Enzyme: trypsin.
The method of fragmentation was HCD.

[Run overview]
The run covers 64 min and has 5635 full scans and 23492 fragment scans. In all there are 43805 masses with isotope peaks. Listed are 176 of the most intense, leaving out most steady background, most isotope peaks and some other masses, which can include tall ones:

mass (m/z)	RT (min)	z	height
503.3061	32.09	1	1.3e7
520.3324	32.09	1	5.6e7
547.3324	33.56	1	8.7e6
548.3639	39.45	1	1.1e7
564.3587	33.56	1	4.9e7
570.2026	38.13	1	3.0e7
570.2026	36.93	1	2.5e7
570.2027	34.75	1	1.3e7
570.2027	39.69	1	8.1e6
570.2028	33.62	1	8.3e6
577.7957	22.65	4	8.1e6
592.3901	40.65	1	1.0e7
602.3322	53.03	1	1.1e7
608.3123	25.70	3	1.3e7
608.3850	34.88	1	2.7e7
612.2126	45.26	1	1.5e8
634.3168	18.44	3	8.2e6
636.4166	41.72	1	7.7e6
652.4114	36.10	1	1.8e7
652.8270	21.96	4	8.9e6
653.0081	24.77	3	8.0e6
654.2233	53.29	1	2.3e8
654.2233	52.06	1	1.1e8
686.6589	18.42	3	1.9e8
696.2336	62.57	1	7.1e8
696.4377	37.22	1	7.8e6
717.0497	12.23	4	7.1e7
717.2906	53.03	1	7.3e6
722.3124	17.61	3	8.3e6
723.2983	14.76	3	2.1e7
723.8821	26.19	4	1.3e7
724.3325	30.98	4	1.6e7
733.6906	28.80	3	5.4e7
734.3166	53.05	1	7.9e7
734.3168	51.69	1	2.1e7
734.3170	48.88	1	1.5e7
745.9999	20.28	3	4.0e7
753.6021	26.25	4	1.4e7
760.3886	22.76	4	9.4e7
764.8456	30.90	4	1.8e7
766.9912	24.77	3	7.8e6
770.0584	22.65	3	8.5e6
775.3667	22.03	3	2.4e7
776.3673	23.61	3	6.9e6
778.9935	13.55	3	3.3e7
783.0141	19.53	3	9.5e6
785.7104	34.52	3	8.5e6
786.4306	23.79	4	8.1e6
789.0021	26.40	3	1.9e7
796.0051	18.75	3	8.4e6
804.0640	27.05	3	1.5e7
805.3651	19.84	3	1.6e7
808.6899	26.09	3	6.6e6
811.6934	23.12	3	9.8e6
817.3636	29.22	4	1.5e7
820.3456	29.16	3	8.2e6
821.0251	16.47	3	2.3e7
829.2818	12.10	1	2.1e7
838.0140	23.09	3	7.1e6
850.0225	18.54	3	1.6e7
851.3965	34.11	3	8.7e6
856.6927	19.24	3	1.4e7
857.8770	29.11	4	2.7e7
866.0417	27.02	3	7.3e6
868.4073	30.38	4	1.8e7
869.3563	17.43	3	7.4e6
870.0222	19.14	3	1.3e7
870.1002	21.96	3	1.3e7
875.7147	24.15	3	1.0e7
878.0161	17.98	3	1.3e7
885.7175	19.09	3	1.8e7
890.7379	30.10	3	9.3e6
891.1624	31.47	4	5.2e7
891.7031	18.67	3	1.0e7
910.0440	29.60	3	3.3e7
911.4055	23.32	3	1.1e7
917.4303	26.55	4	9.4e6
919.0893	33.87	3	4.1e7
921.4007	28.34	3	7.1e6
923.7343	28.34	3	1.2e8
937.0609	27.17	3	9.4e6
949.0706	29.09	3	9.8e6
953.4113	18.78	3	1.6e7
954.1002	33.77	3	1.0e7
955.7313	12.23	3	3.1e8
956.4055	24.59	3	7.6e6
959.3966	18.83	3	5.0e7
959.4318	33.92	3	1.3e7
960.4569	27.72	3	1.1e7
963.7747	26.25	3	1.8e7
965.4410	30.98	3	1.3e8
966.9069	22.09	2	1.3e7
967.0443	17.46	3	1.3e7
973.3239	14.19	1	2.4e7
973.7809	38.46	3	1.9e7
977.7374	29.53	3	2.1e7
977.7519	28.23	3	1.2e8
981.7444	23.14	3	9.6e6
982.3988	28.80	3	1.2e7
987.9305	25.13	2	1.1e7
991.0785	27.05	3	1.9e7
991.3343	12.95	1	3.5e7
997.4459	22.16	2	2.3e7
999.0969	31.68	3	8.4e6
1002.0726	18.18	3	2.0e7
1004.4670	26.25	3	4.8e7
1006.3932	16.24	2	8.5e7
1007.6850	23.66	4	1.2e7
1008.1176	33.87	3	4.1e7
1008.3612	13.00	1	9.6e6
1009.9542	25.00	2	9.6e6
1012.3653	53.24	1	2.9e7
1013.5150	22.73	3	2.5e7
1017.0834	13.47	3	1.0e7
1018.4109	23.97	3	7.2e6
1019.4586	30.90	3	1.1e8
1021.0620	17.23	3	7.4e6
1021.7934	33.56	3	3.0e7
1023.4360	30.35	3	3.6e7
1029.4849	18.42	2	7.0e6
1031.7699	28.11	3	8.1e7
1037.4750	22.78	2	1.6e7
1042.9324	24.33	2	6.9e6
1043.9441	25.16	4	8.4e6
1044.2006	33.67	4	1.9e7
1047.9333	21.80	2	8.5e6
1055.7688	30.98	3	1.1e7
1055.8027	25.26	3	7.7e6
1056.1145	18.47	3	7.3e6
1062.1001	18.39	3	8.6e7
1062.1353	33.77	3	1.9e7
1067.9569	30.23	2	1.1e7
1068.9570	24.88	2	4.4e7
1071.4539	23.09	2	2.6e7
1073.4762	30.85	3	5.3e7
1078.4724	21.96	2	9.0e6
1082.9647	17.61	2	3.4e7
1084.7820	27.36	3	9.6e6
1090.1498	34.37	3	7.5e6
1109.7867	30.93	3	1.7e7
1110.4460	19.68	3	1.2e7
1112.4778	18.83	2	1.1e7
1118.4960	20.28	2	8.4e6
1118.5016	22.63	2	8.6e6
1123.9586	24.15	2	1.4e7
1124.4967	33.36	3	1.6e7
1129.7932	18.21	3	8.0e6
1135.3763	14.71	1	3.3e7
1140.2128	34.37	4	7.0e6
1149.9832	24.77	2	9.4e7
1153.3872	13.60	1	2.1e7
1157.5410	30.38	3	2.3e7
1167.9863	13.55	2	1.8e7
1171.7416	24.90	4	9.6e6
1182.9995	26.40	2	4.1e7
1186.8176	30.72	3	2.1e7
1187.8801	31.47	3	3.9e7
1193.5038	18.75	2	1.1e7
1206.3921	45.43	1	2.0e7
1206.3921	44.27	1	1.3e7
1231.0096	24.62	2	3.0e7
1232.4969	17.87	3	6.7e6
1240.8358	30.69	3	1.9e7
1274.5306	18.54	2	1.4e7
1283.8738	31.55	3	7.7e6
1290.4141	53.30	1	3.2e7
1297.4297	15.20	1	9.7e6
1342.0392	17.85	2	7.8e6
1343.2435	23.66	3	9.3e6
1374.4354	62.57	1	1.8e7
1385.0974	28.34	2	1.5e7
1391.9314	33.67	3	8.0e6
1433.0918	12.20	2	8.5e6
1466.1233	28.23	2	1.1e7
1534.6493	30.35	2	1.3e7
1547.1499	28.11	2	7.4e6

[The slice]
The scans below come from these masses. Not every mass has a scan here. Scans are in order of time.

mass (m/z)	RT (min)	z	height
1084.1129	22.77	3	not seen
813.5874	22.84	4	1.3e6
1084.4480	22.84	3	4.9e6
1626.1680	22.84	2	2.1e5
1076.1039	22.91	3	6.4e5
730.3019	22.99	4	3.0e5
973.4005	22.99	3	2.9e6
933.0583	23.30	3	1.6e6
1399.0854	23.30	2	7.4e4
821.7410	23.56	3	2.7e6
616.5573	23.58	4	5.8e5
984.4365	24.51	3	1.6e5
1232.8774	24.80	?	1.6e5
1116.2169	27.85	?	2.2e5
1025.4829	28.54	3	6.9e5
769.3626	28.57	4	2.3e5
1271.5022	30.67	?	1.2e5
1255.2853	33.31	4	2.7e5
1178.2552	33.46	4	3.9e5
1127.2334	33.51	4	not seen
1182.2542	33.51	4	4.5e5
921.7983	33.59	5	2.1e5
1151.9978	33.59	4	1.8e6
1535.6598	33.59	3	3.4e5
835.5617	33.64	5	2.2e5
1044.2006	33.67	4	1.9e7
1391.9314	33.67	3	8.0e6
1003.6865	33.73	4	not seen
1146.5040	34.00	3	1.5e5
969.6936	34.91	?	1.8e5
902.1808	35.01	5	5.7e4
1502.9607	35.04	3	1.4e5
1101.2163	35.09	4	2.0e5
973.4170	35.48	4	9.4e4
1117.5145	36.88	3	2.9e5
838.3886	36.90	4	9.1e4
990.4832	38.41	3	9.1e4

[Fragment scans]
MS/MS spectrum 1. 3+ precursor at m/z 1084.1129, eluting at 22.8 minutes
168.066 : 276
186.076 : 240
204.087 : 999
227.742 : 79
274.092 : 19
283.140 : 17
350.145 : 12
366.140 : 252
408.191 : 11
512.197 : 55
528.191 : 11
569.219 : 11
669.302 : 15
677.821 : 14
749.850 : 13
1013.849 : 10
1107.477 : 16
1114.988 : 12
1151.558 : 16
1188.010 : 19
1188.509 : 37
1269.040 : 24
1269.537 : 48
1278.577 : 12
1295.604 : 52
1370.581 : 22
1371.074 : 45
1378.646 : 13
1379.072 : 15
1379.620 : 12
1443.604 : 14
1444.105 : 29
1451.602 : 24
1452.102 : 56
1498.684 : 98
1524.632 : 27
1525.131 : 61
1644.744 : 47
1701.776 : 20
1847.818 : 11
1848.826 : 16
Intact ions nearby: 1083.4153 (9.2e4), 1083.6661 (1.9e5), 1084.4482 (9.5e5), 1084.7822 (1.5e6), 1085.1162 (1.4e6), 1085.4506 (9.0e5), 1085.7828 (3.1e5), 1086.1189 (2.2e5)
Candidate peptides:
1) GSPGQTVNFTC(cam)K carrying about 1955 Da of N-glycan of unsettled composition (90%)
Fragment matches: 168.066 [HexNAc-2H2O]; 186.076 [HexNAc-H2O]; 204.087 [HexNAc]; 274.092 [NeuAc-H2O]; 283.140 [internal PGQ]; 366.140 [HexHexNAc]; 408.191 [y3]; 528.191 [Hex2HexNAc]; 669.302 [y5]; 749.850 [Y1^2]; 1151.558 [y10]; 1295.604 [Y0]; 1498.684 [Y1]; 1701.776 [Y2]

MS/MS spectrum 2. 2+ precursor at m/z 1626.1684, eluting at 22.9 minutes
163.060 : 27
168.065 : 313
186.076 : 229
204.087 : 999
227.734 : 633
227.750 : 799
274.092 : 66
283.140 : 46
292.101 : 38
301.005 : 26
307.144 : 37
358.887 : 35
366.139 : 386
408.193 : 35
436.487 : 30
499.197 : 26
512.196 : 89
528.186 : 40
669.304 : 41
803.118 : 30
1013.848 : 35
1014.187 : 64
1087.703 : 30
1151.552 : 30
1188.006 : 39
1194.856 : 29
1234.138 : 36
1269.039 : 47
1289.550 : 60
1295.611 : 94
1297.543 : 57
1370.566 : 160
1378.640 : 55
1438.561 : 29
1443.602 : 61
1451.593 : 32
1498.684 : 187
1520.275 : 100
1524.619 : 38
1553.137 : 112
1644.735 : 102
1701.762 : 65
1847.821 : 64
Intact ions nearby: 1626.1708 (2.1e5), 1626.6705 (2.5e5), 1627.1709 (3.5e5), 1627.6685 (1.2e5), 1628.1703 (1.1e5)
Candidate peptides:
1) GSPGQTVNFTC(cam)K carrying about 1956 Da of N-glycan of unsettled composition (90%)
Fragment matches: 168.065 [HexNAc-2H2O]; 186.076 [HexNAc-H2O]; 204.087 [HexNAc]; 283.140 [internal PGQ]; 307.144 [y2]; 366.139 [HexHexNAc]; 408.193 [y3]; 512.196 [HexHexNAcFuc]; 528.186 [Hex2HexNAc]; 669.304 [y5]; 1151.552 [y10]; 1295.611 [Y0]; 1498.684 [Y1]; 1644.735 [Y1+Fuc]; 1701.762 [Y2]; 1847.821 [Y2+Fuc]

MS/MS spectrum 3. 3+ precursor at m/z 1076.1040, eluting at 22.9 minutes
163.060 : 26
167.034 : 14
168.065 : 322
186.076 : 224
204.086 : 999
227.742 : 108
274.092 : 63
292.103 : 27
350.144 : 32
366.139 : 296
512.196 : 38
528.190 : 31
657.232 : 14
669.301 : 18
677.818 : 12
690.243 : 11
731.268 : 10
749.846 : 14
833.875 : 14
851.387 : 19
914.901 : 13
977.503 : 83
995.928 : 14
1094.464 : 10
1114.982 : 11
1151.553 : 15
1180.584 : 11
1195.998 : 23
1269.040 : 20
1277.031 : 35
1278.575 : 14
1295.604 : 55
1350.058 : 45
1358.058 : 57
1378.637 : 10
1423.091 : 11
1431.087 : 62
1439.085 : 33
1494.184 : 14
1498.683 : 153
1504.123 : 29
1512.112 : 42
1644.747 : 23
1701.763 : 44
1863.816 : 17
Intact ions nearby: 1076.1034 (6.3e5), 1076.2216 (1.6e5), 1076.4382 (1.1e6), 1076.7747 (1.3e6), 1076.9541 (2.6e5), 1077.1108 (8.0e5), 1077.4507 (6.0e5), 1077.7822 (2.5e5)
Candidate peptides: unknown

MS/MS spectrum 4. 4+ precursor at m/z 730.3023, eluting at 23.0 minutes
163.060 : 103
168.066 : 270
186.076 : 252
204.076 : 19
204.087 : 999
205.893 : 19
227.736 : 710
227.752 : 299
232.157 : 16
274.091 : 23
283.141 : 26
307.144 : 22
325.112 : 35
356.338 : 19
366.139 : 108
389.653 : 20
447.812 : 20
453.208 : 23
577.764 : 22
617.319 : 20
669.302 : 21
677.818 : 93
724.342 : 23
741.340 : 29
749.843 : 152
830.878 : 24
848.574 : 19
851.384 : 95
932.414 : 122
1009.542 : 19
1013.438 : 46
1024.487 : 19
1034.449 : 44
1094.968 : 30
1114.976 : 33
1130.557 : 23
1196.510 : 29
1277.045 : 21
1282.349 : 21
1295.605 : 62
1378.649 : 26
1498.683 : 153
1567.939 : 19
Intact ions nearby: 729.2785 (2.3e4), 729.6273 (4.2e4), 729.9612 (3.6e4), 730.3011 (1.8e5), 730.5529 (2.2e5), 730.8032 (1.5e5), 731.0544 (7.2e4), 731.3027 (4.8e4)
Candidate peptides:
1) GSPGQTVN(HexNAc4Hex5)FTC(cam)K (90%)
Fragment matches: 168.066 [HexNAc-2H2O]; 186.076 [HexNAc-H2O]; 204.087 [HexNAc]; 283.141 [internal PGQ]; 307.144 [y2]; 366.139 [HexHexNAc]; 669.302 [y5]; 741.340 [b8]; 749.843 [Y1^2]; 851.384 [Y2^2]; 932.414 [Y3^2]; 1013.438 [Y4^2]; 1295.605 [Y0]; 1498.683 [Y1]

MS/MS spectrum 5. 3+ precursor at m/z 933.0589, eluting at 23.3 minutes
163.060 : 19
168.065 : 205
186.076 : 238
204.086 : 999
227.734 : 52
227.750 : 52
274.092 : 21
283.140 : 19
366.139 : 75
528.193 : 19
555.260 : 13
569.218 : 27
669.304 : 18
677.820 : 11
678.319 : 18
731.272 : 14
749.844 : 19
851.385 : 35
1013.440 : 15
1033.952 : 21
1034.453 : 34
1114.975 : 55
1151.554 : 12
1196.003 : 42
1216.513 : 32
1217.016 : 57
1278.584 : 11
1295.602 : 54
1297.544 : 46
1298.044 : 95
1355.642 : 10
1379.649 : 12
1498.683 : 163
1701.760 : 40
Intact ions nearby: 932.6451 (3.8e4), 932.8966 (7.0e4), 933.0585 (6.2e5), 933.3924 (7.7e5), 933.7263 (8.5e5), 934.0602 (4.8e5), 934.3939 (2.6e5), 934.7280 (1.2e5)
Candidate peptides:
1) GSPGQTVN(HexNAc5Hex3)FTC(cam)K (90%)
Fragment matches: 168.065 [HexNAc-2H2O]; 186.076 [HexNAc-H2O]; 204.086 [HexNAc]; 283.140 [internal PGQ]; 366.139 [HexHexNAc]; 528.193 [Hex2HexNAc]; 555.260 [y4]; 669.304 [y5]; 749.844 [Y1^2]; 851.385 [Y2^2]; 1013.440 [Y4^2]; 1151.554 [y10]; 1295.602 [Y0]; 1498.683 [Y1]; 1701.760 [Y2]

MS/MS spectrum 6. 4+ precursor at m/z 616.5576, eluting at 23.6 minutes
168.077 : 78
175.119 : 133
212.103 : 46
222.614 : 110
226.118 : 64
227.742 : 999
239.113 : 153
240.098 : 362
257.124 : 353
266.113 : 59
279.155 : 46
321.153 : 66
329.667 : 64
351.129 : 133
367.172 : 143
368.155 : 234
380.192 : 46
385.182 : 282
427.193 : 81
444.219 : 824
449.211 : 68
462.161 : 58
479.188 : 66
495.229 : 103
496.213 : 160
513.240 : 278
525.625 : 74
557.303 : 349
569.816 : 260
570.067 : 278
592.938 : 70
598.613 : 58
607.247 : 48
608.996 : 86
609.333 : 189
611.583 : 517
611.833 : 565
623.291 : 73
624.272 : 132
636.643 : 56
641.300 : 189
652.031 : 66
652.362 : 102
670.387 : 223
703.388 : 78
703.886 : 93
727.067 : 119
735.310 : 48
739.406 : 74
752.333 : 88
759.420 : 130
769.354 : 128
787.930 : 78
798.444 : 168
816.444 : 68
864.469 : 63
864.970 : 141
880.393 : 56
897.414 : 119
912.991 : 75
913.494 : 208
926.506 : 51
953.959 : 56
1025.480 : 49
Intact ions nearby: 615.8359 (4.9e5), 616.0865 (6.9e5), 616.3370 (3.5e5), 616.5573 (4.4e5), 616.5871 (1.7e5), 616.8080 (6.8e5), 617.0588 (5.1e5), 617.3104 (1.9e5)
Candidate peptides:
1) QQQQQQQQQQQQQQILPGDR (99%)
Fragment matches: 175.119 [y1]; 222.614 [y4^2]; 239.113 [b2-18]; 240.098 [b2-17]; 257.124 [b2]; 279.155 [y5^2]; 367.172 [b3-18]; 368.155 [b3-17]; 385.182 [b3]; 427.193 [y4-17]; 444.219 [y4]; 495.229 [b4-18]; 496.213 [b4-17]; 513.240 [b4]; 557.303 [y5]; 623.291 [b5-18]; 624.272 [b5-17]; 641.300 [b5]; 670.387 [y6]; 752.333 [b6-17]; 769.354 [b6]; 798.444 [y7]; 880.393 [b7-17]; 897.414 [b7]; 926.506 [y8]; 1025.480 [b8]

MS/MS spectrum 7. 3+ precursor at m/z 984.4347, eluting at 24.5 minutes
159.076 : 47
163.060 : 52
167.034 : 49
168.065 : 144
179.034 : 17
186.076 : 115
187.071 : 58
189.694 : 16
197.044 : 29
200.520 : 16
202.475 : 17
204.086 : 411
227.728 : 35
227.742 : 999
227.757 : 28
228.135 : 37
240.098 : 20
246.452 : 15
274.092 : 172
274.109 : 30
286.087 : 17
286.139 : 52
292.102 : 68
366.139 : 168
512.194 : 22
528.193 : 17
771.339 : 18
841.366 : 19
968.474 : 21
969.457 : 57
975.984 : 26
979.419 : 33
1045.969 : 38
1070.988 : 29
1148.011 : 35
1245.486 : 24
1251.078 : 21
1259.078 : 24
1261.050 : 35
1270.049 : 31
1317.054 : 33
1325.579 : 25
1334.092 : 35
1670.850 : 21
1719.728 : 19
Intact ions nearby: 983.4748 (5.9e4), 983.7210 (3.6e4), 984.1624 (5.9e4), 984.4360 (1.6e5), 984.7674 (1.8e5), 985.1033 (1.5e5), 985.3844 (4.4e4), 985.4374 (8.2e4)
Candidate peptides:
1) DAVQQDGFNSLNTAHTTENHGTGNHSAQ (60%)
Fragment matches: 159.076 [a2]; 187.071 [b2]; 286.139 [b3]; 771.339 [y8]; 1045.969 [y20^2]; 1148.011 [y22^2]; 1261.050 [y24-17^2]

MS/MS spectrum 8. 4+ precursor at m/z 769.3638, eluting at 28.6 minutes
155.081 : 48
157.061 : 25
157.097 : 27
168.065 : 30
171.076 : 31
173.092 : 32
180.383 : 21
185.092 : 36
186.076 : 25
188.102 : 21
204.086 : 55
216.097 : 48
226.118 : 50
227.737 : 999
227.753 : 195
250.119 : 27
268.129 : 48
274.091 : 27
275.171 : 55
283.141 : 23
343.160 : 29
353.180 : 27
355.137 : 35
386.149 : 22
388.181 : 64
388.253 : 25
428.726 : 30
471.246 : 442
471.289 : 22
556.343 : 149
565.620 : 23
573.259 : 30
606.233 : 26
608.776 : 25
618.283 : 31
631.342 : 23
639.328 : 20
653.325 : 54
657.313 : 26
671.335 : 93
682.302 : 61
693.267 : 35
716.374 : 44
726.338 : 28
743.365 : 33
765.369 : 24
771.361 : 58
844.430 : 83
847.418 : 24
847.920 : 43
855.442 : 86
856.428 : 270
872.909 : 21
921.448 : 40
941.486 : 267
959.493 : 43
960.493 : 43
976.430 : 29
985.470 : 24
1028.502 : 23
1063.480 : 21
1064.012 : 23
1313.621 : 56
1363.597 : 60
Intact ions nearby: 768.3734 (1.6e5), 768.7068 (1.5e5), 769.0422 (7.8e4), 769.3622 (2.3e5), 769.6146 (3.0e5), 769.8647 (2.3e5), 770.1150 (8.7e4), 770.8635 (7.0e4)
Candidate peptides:
1) ATQSPSVSSSSSGAEPSTLGGGGGSPGAC(cam)PALGAK (90%)
Fragment matches: 155.081 [b2-18]; 157.097 [internal SP-28]; 173.092 [b2]; 185.092 [internal SP]; 188.102 [internal QS-28]; 216.097 [internal QS]; 226.118 [internal PGA]; 275.171 [y3]; 283.141 [b3-18]; 386.149 [internal PGAC(cam)]; 388.181 [b4]; 388.253 [y4]; 471.246 [y10^2]; 556.343 [y6]; 653.325 [b7-18]; 657.313 [y16^2]; 671.335 [b7]; 716.374 [y7]; 726.338 [y33^4]; 844.430 [y9]; 847.418 [y20-18^2]; 847.920 [y20-18^2 iso1]; 856.428 [y20^2]; 941.486 [y10]; 1313.621 [y16]; 1363.597 [b15]

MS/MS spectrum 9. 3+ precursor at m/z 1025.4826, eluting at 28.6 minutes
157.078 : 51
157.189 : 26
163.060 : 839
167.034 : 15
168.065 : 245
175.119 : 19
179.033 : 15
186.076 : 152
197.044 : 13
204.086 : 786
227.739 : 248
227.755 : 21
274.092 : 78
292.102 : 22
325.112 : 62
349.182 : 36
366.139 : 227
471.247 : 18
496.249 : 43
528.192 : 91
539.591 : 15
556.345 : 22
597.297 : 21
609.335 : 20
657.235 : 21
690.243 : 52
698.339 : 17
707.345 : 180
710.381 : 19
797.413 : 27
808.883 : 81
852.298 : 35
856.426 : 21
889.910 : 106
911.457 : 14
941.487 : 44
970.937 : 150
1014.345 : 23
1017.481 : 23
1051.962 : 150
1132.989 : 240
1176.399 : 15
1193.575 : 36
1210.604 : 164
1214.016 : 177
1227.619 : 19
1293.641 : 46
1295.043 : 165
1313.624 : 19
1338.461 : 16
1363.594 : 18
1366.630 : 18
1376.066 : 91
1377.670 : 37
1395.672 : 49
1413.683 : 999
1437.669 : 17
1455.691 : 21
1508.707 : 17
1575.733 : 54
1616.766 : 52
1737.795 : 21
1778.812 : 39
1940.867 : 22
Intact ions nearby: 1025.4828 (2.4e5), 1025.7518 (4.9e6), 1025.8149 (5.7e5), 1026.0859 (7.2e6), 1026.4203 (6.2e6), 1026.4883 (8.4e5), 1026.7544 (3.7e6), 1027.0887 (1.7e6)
Candidate peptides:
1) ATQSPSVSSSSSGAEPSTLGGGGGSPGAC(cam)PALGAK (45%)
Fragment matches: 471.247 [y10^2]; 556.345 [y6]; 856.426 [y20^2]; 941.487 [y10]; 1313.624 [y16]; 1363.594 [b15]

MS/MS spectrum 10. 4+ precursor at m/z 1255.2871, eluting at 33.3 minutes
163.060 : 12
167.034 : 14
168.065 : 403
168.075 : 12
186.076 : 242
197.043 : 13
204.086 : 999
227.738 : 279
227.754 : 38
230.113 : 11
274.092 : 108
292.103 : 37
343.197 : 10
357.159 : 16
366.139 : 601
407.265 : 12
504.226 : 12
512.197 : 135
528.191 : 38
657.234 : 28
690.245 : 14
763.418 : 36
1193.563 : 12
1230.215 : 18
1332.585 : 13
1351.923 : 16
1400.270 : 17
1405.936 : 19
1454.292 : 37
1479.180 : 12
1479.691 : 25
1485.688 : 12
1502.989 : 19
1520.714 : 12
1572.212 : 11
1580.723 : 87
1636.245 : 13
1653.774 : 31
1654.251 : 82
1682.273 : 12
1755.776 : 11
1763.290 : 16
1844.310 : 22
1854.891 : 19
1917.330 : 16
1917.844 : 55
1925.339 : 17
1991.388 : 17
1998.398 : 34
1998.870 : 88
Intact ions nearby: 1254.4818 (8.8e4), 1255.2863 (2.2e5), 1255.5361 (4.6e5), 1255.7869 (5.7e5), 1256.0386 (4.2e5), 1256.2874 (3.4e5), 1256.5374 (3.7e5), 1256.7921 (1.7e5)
Candidate peptides: unassigned

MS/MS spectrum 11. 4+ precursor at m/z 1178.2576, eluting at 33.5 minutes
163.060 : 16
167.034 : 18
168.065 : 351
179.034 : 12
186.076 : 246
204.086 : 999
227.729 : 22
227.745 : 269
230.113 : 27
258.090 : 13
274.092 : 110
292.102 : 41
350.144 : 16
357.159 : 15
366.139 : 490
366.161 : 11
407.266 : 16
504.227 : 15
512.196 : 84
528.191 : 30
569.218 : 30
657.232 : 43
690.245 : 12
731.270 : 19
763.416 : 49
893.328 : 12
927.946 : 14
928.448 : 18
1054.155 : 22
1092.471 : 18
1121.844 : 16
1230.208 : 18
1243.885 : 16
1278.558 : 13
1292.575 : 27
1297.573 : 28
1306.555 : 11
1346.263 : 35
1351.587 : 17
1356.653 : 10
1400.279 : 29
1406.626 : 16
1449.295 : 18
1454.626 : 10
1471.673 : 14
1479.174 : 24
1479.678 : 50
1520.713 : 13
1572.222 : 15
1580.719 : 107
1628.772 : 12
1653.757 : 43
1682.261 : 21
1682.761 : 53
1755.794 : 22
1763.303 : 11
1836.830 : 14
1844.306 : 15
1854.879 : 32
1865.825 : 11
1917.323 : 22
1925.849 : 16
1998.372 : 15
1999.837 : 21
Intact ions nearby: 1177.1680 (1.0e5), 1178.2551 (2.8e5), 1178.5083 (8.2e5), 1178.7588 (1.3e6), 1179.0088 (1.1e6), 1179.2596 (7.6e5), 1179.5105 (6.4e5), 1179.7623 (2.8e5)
Candidate peptides: none found

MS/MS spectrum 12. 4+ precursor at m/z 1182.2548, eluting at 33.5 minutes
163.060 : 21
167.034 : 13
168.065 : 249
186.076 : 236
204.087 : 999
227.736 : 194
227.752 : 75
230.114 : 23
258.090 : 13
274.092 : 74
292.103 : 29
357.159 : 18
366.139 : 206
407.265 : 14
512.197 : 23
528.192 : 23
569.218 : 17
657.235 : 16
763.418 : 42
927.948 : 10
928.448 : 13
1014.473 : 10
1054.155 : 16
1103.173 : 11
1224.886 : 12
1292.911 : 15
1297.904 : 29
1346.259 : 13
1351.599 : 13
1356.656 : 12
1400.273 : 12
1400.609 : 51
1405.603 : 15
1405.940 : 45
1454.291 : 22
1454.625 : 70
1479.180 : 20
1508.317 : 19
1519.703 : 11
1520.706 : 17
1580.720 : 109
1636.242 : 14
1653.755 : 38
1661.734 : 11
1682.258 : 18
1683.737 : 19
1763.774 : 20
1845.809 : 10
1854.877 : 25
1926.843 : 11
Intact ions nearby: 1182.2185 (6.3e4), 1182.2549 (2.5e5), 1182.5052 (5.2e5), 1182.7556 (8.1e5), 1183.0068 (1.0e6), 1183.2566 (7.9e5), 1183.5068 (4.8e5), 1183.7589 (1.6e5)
Candidate peptides:
1) TQLGNC(cam)SGIGDPTHYGYSTGQPC(cam)VFIK with an N-glycan of about 1769 Da, composition not settled (90%)
Fragment matches: 168.065 [HexNAc-2H2O]; 186.076 [HexNAc-H2O]; 204.087 [HexNAc]; 230.114 [b2]; 258.090 [internal PC(cam)]; 357.159 [internal PC(cam)V]; 366.139 [HexHexNAc]; 407.265 [y3]; 512.197 [HexHexNAcFuc]; 528.192 [Hex2HexNAc]; 763.418 [y6]; 927.948 [y16^2]; 928.448 [y16^2 iso1]; 1054.155 [Y1^3]; 1356.656 [y12]; 1479.180 [Y0^2]; 1519.703 [y13]; 1520.706 [y13 iso1]; 1580.720 [Y1^2]; 1653.755 [Y1+Fuc^2]; 1682.258 [Y2^2]; 1854.877 [y16]

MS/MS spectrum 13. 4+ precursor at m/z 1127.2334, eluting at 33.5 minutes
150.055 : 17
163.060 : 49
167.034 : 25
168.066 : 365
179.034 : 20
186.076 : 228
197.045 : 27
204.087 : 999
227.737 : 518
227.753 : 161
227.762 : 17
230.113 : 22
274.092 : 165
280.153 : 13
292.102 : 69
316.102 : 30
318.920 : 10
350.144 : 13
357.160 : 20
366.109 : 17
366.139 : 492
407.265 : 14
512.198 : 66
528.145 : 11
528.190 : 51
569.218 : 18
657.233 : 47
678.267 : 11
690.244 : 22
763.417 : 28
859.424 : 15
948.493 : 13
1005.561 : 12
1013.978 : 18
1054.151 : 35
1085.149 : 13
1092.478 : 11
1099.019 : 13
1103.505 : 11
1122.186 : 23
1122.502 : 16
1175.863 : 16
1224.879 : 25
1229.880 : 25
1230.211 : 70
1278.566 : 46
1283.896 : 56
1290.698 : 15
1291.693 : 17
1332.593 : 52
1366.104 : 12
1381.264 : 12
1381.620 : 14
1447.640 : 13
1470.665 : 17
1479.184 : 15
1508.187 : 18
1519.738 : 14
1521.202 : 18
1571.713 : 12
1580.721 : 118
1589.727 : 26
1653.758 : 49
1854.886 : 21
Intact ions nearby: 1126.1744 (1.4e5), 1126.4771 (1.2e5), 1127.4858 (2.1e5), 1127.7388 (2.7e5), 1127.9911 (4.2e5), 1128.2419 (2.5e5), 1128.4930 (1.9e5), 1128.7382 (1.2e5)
Candidate peptides:
1) TQLGNC(cam)SGIGDPTHYGYSTGQPC(cam)VFIK, glycosylated (about 1549 Da of glycan, composition uncertain) (90%)
Fragment matches: 168.066 [HexNAc-2H2O]; 186.076 [HexNAc-H2O]; 204.087 [HexNAc]; 230.113 [b2]; 274.092 [NeuAc-H2O]; 292.102 [NeuAc]; 357.160 [internal PC(cam)V]; 366.139 [HexHexNAc]; 407.265 [y3]; 528.190 [Hex2HexNAc]; 657.233 [HexHexNAcNeuAc]; 763.417 [y6]; 948.493 [y8]; 1013.978 [y18^2]; 1054.151 [Y1^3]; 1099.019 [y20^2]; 1175.863 [Y3^3]; 1229.880 [Y4^3]; 1230.211 [Y4^3 iso1]; 1283.896 [Y5^3]; 1479.184 [Y0^2]; 1519.738 [y13]; 1580.721 [Y1^2]; 1854.886 [y16]

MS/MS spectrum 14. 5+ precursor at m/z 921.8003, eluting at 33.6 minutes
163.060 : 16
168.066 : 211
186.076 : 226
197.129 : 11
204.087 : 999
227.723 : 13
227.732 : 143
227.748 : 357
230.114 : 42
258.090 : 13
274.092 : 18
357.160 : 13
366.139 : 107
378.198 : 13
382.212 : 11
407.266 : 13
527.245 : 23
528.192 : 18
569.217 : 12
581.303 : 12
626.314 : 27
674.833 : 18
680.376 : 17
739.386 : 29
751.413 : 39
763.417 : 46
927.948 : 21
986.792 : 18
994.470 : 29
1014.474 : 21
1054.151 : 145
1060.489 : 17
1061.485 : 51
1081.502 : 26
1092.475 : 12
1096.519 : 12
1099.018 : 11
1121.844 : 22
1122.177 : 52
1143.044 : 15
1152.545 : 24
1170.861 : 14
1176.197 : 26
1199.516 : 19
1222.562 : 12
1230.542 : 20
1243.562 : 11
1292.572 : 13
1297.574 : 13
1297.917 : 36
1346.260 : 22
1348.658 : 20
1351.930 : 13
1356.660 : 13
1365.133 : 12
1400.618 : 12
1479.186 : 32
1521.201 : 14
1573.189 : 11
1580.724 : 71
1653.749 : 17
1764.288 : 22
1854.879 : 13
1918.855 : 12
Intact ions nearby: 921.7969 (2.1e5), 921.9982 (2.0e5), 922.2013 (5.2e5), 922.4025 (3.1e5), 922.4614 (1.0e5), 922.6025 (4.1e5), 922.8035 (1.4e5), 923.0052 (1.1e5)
Candidate peptides:
1) TQLGN(HexNAc5Hex3Fuc1)C(cam)SGIGDPTHYGYSTGQPC(cam)VFIK (90%)
Fragment matches: 168.066 [HexNAc-2H2O]; 186.076 [HexNAc-H2O]; 204.087 [HexNAc]; 230.114 [b2]; 258.090 [internal PC(cam)]; 357.160 [internal PC(cam)V]; 366.139 [HexHexNAc]; 382.212 [y6^2]; 407.266 [y3]; 528.192 [Hex2HexNAc]; 763.417 [y6]; 927.948 [y16^2]; 1054.151 [Y1^3]; 1099.018 [y20^2]; 1121.844 [Y2^3]; 1122.177 [Y2^3 iso1]; 1222.562 [y22^2]; 1356.660 [y12]; 1479.186 [Y0^2]; 1580.724 [Y1^2]; 1653.749 [Y1+Fuc^2]; 1854.879 [y16]

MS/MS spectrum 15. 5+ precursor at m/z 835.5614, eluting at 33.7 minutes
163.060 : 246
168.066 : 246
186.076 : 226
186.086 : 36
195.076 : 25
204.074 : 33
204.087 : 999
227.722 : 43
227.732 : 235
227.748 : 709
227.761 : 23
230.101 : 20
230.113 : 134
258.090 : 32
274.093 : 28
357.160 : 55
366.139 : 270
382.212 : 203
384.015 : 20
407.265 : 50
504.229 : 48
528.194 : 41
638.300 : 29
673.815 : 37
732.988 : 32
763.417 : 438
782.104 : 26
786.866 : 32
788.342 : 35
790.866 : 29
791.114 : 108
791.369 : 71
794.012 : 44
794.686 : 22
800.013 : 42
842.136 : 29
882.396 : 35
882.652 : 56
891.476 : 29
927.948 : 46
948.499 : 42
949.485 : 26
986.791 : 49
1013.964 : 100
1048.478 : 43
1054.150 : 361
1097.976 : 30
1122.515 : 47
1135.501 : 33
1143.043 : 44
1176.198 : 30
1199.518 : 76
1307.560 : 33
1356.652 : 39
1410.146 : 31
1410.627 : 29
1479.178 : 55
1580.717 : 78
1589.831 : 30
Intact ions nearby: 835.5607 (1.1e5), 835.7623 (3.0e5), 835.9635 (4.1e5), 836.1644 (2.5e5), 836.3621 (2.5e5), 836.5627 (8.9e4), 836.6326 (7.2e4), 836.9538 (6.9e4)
Candidate peptides:
1) TQLGN(HexNAc2Hex5)C(cam)SGIGDPTHYGYSTGQPC(cam)VFIK (90%)
Fragment matches: 168.066 [HexNAc-2H2O]; 186.076 [HexNAc-H2O]; 186.086 [internal GQ]; 204.087 [HexNAc]; 230.113 [b2]; 258.090 [internal PC(cam)]; 357.160 [internal PC(cam)V]; 366.139 [HexHexNAc]; 382.212 [y6^2]; 407.265 [y3]; 504.229 [internal PC(cam)VF]; 528.194 [Hex2HexNAc]; 763.417 [y6]; 790.866 [Y1^4]; 891.476 [y7]; 927.948 [y16^2]; 948.499 [y8]; 1013.964 [y18^2]; 1054.150 [Y1^3]; 1097.976 [b21^2]; 1356.652 [y12]; 1479.178 [Y0^2]; 1580.717 [Y1^2]

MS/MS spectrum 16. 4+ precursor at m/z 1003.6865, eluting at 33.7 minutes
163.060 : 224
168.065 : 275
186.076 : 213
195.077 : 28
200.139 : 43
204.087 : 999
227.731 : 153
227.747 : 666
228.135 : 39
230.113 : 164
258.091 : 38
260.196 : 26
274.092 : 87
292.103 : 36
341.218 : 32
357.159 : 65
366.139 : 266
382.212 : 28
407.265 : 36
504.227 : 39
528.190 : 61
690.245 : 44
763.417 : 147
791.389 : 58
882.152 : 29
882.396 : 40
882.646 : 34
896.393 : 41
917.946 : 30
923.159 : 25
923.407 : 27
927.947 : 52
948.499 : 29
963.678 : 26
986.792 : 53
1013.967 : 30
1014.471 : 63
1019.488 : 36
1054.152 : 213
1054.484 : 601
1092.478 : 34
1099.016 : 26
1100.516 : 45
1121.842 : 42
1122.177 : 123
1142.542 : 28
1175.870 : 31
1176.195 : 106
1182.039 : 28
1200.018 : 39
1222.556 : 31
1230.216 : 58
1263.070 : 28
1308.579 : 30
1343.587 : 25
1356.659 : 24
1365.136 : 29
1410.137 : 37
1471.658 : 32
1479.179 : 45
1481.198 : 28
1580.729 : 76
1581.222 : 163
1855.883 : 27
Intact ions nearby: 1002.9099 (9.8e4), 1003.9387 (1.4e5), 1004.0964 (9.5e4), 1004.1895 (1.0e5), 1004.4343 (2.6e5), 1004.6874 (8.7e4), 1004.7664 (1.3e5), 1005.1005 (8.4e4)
Candidate peptides:
1) TQLGNC(cam)SGIGDPTHYGYSTGQPC(cam)VFIK, glycosylated (about 1054 Da of glycan, composition uncertain) (90%)
Fragment matches: 168.065 [HexNAc-2H2O]; 186.076 [HexNAc-H2O]; 204.087 [HexNAc]; 228.135 [internal GIG]; 230.113 [b2]; 258.091 [internal PC(cam)]; 260.196 [y2]; 357.159 [internal PC(cam)V]; 366.139 [HexHexNAc]; 382.212 [y6^2]; 407.265 [y3]; 504.227 [internal PC(cam)VF]; 528.190 [Hex2HexNAc]; 763.417 [y6]; 882.152 [Y3^4]; 882.396 [Y3^4 iso1]; 882.646 [Y3^4 iso2]; 927.947 [y16^2]; 948.499 [y8]; 1013.967 [y18^2]; 1014.471 [y18^2 iso1]; 1054.152 [Y1^3]; 1054.484 [Y1^3 iso1]; 1099.016 [y20^2]; 1121.842 [Y2^3]; 1122.177 [Y2^3 iso1]; 1142.542 [y21^2]; 1175.870 [Y3^3]; 1176.195 [Y3^3 iso1]; 1222.556 [y22^2]; 1356.659 [y12]; 1479.179 [Y0^2]; 1580.729 [Y1^2]; 1581.222 [Y1^2 iso1]

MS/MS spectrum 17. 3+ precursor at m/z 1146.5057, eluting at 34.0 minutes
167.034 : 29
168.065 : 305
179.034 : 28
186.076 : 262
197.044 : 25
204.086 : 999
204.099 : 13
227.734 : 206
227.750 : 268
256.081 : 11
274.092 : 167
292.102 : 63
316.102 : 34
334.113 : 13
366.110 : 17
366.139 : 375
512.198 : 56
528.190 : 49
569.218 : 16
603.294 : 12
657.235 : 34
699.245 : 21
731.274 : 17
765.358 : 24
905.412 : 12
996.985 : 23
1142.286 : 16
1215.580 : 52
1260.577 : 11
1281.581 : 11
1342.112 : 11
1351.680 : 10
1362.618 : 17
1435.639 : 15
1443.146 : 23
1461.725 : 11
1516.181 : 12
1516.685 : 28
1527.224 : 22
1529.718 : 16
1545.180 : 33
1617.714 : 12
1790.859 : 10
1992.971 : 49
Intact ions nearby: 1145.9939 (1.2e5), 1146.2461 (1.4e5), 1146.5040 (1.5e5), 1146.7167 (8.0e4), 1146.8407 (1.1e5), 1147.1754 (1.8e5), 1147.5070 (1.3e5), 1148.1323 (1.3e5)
Candidate peptides:
1) FLNVTPNVEVNVEC(cam)R carrying about 1648 Da of N-glycan of unsettled composition (90%)
Fragment matches: 168.065 [HexNAc-2H2O]; 186.076 [HexNAc-H2O]; 204.086 [HexNAc]; 366.139 [HexHexNAc]; 512.198 [HexHexNAcFuc]; 528.190 [Hex2HexNAc]; 765.358 [y13^2]; 905.412 [y7]; 996.985 [Y1^2]; 1215.580 [y10]; 1260.577 [Y4^2]; 1529.718 [y13]; 1992.971 [Y1]

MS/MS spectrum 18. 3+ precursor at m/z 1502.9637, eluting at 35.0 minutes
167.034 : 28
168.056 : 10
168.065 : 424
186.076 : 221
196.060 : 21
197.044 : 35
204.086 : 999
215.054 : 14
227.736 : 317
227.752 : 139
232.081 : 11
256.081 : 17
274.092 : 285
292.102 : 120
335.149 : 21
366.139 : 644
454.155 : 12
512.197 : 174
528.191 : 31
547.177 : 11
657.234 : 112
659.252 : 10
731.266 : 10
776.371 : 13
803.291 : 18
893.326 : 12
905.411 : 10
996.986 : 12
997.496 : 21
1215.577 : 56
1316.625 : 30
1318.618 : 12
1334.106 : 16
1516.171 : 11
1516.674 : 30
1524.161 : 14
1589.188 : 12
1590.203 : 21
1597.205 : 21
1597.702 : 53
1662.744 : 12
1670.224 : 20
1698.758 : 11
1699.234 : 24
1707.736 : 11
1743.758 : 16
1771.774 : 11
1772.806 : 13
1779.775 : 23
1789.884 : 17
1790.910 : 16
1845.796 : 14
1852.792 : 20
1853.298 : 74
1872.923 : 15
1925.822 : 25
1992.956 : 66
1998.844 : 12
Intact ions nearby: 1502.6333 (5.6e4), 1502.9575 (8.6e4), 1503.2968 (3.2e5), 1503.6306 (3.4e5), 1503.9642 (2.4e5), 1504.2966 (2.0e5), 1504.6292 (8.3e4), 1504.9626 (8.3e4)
Candidate peptides:
1) FLN(HexNAc5Hex6Fuc1NeuAc2)VTPNVEVNVEC(cam)R isolated at M+1 (90%)
Fragment matches: 168.065 [HexNAc-2H2O]; 186.076 [HexNAc-H2O]; 204.086 [HexNAc]; 274.092 [NeuAc-H2O]; 292.102 [NeuAc]; 335.149 [y2]; 366.139 [HexHexNAc]; 512.197 [HexHexNAcFuc]; 528.191 [Hex2HexNAc]; 657.234 [HexHexNAcNeuAc]; 776.371 [y6]; 905.411 [y7]; 996.986 [Y1^2]; 997.496 [b9-17]; 1215.577 [y10]; 1316.625 [y11]; 1789.884 [Y0]; 1992.956 [Y1]

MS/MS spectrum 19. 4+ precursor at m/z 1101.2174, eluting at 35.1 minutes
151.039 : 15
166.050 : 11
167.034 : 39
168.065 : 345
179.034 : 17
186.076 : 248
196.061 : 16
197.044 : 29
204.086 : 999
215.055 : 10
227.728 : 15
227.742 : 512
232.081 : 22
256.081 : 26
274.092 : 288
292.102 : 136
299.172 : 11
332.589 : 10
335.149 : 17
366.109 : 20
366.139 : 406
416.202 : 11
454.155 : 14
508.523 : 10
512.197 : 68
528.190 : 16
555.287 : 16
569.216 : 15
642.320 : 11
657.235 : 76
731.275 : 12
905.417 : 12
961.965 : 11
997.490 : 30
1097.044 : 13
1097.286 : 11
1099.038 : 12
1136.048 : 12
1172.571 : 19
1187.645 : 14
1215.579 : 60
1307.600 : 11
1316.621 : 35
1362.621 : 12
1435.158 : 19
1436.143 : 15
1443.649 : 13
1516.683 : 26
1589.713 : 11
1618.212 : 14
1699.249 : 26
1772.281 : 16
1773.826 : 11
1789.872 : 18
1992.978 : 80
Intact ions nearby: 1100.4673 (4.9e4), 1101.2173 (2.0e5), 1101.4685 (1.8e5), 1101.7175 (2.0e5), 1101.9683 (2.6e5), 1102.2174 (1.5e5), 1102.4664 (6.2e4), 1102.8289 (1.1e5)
Candidate peptides:
1) FLNVTPNVEVNVEC(cam)R with an N-glycan of about 2612 Da, composition not settled (90%)
Fragment matches: 168.065 [HexNAc-2H2O]; 186.076 [HexNAc-H2O]; 204.086 [HexNAc]; 274.092 [NeuAc-H2O]; 292.102 [NeuAc]; 335.149 [y2]; 366.139 [HexHexNAc]; 512.197 [HexHexNAcFuc]; 528.190 [Hex2HexNAc]; 657.235 [HexHexNAcNeuAc]; 905.417 [y7]; 997.490 [b9-17]; 1215.579 [y10]; 1316.621 [y11]; 1789.872 [Y0]; 1992.978 [Y1]

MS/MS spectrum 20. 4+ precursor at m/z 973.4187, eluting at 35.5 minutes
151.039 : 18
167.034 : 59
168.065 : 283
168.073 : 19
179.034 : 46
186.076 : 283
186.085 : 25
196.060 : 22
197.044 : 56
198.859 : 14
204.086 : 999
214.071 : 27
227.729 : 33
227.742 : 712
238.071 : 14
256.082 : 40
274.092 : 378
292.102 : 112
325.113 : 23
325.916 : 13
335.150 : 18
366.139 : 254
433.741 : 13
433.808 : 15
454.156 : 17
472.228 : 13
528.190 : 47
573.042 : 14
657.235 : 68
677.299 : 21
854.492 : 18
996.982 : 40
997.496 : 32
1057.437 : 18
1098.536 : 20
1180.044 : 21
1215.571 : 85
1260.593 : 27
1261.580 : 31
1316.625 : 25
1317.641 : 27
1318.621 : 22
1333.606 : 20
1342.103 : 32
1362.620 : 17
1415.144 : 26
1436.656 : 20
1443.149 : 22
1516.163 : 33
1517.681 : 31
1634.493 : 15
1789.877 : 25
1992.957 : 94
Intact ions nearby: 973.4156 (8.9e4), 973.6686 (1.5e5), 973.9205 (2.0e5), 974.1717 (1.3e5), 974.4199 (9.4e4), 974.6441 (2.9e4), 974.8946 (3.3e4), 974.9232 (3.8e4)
Candidate peptides:
1) FLNVTPNVEVNVEC(cam)R with an N-glycan of about 2101 Da, composition not settled (90%)
Fragment matches: 168.065 [HexNAc-2H2O]; 186.076 [HexNAc-H2O]; 204.086 [HexNAc]; 274.092 [NeuAc-H2O]; 292.102 [NeuAc]; 335.150 [y2]; 366.139 [HexHexNAc]; 528.190 [Hex2HexNAc]; 657.235 [HexHexNAcNeuAc]; 677.299 [y5]; 996.982 [Y1^2]; 997.496 [b9-17]; 1098.536 [Y2^2]; 1215.571 [y10]; 1260.593 [Y4^2]; 1316.625 [y11]; 1789.877 [Y0]; 1992.957 [Y1]

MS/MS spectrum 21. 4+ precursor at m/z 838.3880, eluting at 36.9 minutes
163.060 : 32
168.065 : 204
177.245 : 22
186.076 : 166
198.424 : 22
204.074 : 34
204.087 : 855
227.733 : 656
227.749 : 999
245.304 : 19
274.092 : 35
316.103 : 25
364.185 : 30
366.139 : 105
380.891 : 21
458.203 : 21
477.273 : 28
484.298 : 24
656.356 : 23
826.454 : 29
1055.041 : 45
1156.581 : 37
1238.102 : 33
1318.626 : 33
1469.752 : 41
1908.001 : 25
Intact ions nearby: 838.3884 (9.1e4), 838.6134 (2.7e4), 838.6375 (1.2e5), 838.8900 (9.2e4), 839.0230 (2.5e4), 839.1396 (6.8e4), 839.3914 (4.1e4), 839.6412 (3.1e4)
Candidate peptides:
1) TVYLYPNQTGLPDPLSK plus an N-glycan near 1445 Da; its composition is open (90%)
Fragment matches: 168.065 [HexNAc-2H2O]; 186.076 [HexNAc-H2O]; 204.087 [HexNAc]; 364.185 [b3]; 366.139 [HexHexNAc]; 477.273 [b4]; 656.356 [y6]; 826.454 [y8]; 1055.041 [Y1^2]; 1156.581 [Y2^2]; 1318.626 [Y4^2]

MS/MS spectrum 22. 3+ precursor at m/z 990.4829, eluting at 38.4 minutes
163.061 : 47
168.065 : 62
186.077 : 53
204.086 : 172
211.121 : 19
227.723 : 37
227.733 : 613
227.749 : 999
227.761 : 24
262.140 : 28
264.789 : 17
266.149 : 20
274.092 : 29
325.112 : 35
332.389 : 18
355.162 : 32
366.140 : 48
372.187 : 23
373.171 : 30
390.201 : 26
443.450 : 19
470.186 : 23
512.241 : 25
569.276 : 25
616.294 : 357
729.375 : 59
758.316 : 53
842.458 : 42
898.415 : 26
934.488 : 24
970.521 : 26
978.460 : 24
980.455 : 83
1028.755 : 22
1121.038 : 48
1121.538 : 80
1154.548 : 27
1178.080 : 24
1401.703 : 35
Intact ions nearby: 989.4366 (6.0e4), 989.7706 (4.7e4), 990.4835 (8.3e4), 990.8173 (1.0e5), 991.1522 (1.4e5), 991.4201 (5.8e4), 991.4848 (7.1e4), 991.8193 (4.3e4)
Candidate peptides:
1) SPQAQDMPVSIAGGQTGC(cam)TIQLLPEQDK (90%)
Fragment matches: 262.140 [y2]; 355.162 [internal PEQ]; 372.187 [y3-18]; 373.171 [y3-17]; 390.201 [y3]; 470.186 [internal PEQD]; 512.241 [b5]; 616.294 [y5]; 729.375 [y6]; 758.316 [b7]; 842.458 [y7]; 970.521 [y8]; 1154.548 [b11]; 1401.703 [y12]

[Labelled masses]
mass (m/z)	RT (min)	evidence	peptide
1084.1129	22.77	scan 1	GSPGQTVNFTC(cam)K plus an N-glycan near 1955 Da; its composition is open
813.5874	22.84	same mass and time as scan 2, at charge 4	GSPGQTVNFTC(cam)K, glycosylated (about 1956 Da of glycan, composition uncertain)
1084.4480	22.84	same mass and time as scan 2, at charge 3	GSPGQTVNFTC(cam)K, glycosylated (about 1956 Da of glycan, composition uncertain)
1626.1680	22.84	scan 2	GSPGQTVNFTC(cam)K with an N-glycan of about 1956 Da, composition not settled
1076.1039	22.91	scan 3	unlabelled
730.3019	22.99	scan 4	GSPGQTVN(HexNAc4Hex5)FTC(cam)K
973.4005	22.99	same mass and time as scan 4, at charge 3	GSPGQTVN(HexNAc4Hex5)FTC(cam)K
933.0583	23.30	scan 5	GSPGQTVN(HexNAc5Hex3)FTC(cam)K
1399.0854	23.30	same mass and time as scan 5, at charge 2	GSPGQTVN(HexNAc5Hex3)FTC(cam)K
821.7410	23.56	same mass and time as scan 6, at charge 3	QQQQQQQQQQQQQQILPGDR
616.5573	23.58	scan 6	QQQQQQQQQQQQQQILPGDR
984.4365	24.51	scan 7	DAVQQDGFNSLNTAHTTENHGTGNHSAQ (uncertain)
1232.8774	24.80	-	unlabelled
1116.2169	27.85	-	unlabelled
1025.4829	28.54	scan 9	ATQSPSVSSSSSGAEPSTLGGGGGSPGAC(cam)PALGAK (only a guess)
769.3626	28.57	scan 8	ATQSPSVSSSSSGAEPSTLGGGGGSPGAC(cam)PALGAK
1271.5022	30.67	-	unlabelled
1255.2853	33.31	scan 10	unlabelled
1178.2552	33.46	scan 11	unlabelled
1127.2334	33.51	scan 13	TQLGNC(cam)SGIGDPTHYGYSTGQPC(cam)VFIK with an N-glycan of about 1549 Da, composition not settled
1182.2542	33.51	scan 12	TQLGNC(cam)SGIGDPTHYGYSTGQPC(cam)VFIK carrying about 1769 Da of N-glycan of unsettled composition
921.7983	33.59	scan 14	TQLGN(HexNAc5Hex3Fuc1)C(cam)SGIGDPTHYGYSTGQPC(cam)VFIK
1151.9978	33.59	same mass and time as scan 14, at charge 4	TQLGN(HexNAc5Hex3Fuc1)C(cam)SGIGDPTHYGYSTGQPC(cam)VFIK
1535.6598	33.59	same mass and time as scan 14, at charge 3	TQLGN(HexNAc5Hex3Fuc1)C(cam)SGIGDPTHYGYSTGQPC(cam)VFIK
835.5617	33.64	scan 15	TQLGN(HexNAc2Hex5)C(cam)SGIGDPTHYGYSTGQPC(cam)VFIK
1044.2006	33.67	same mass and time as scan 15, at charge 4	TQLGN(HexNAc2Hex5)C(cam)SGIGDPTHYGYSTGQPC(cam)VFIK
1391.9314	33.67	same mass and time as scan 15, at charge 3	TQLGN(HexNAc2Hex5)C(cam)SGIGDPTHYGYSTGQPC(cam)VFIK
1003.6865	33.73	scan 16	TQLGNC(cam)SGIGDPTHYGYSTGQPC(cam)VFIK carrying about 1054 Da of N-glycan of unsettled composition
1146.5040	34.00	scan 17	FLNVTPNVEVNVEC(cam)R with an N-glycan of about 1648 Da, composition not settled
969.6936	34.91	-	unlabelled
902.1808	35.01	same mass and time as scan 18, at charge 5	FLN(HexNAc5Hex6Fuc1NeuAc2)VTPNVEVNVEC(cam)R isolated at M+1
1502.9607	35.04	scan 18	FLN(HexNAc5Hex6Fuc1NeuAc2)VTPNVEVNVEC(cam)R isolated at M+1
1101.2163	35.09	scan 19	FLNVTPNVEVNVEC(cam)R with an N-glycan of about 2612 Da, composition not settled
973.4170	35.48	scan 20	FLNVTPNVEVNVEC(cam)R, glycosylated (about 2101 Da of glycan, composition uncertain)
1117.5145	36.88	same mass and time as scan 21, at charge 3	TVYLYPNQTGLPDPLSK carrying about 1445 Da of N-glycan of unsettled composition
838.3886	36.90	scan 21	TVYLYPNQTGLPDPLSK with an N-glycan of about 1445 Da, composition not settled
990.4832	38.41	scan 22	SPQAQDMPVSIAGGQTGC(cam)TIQLLPEQDK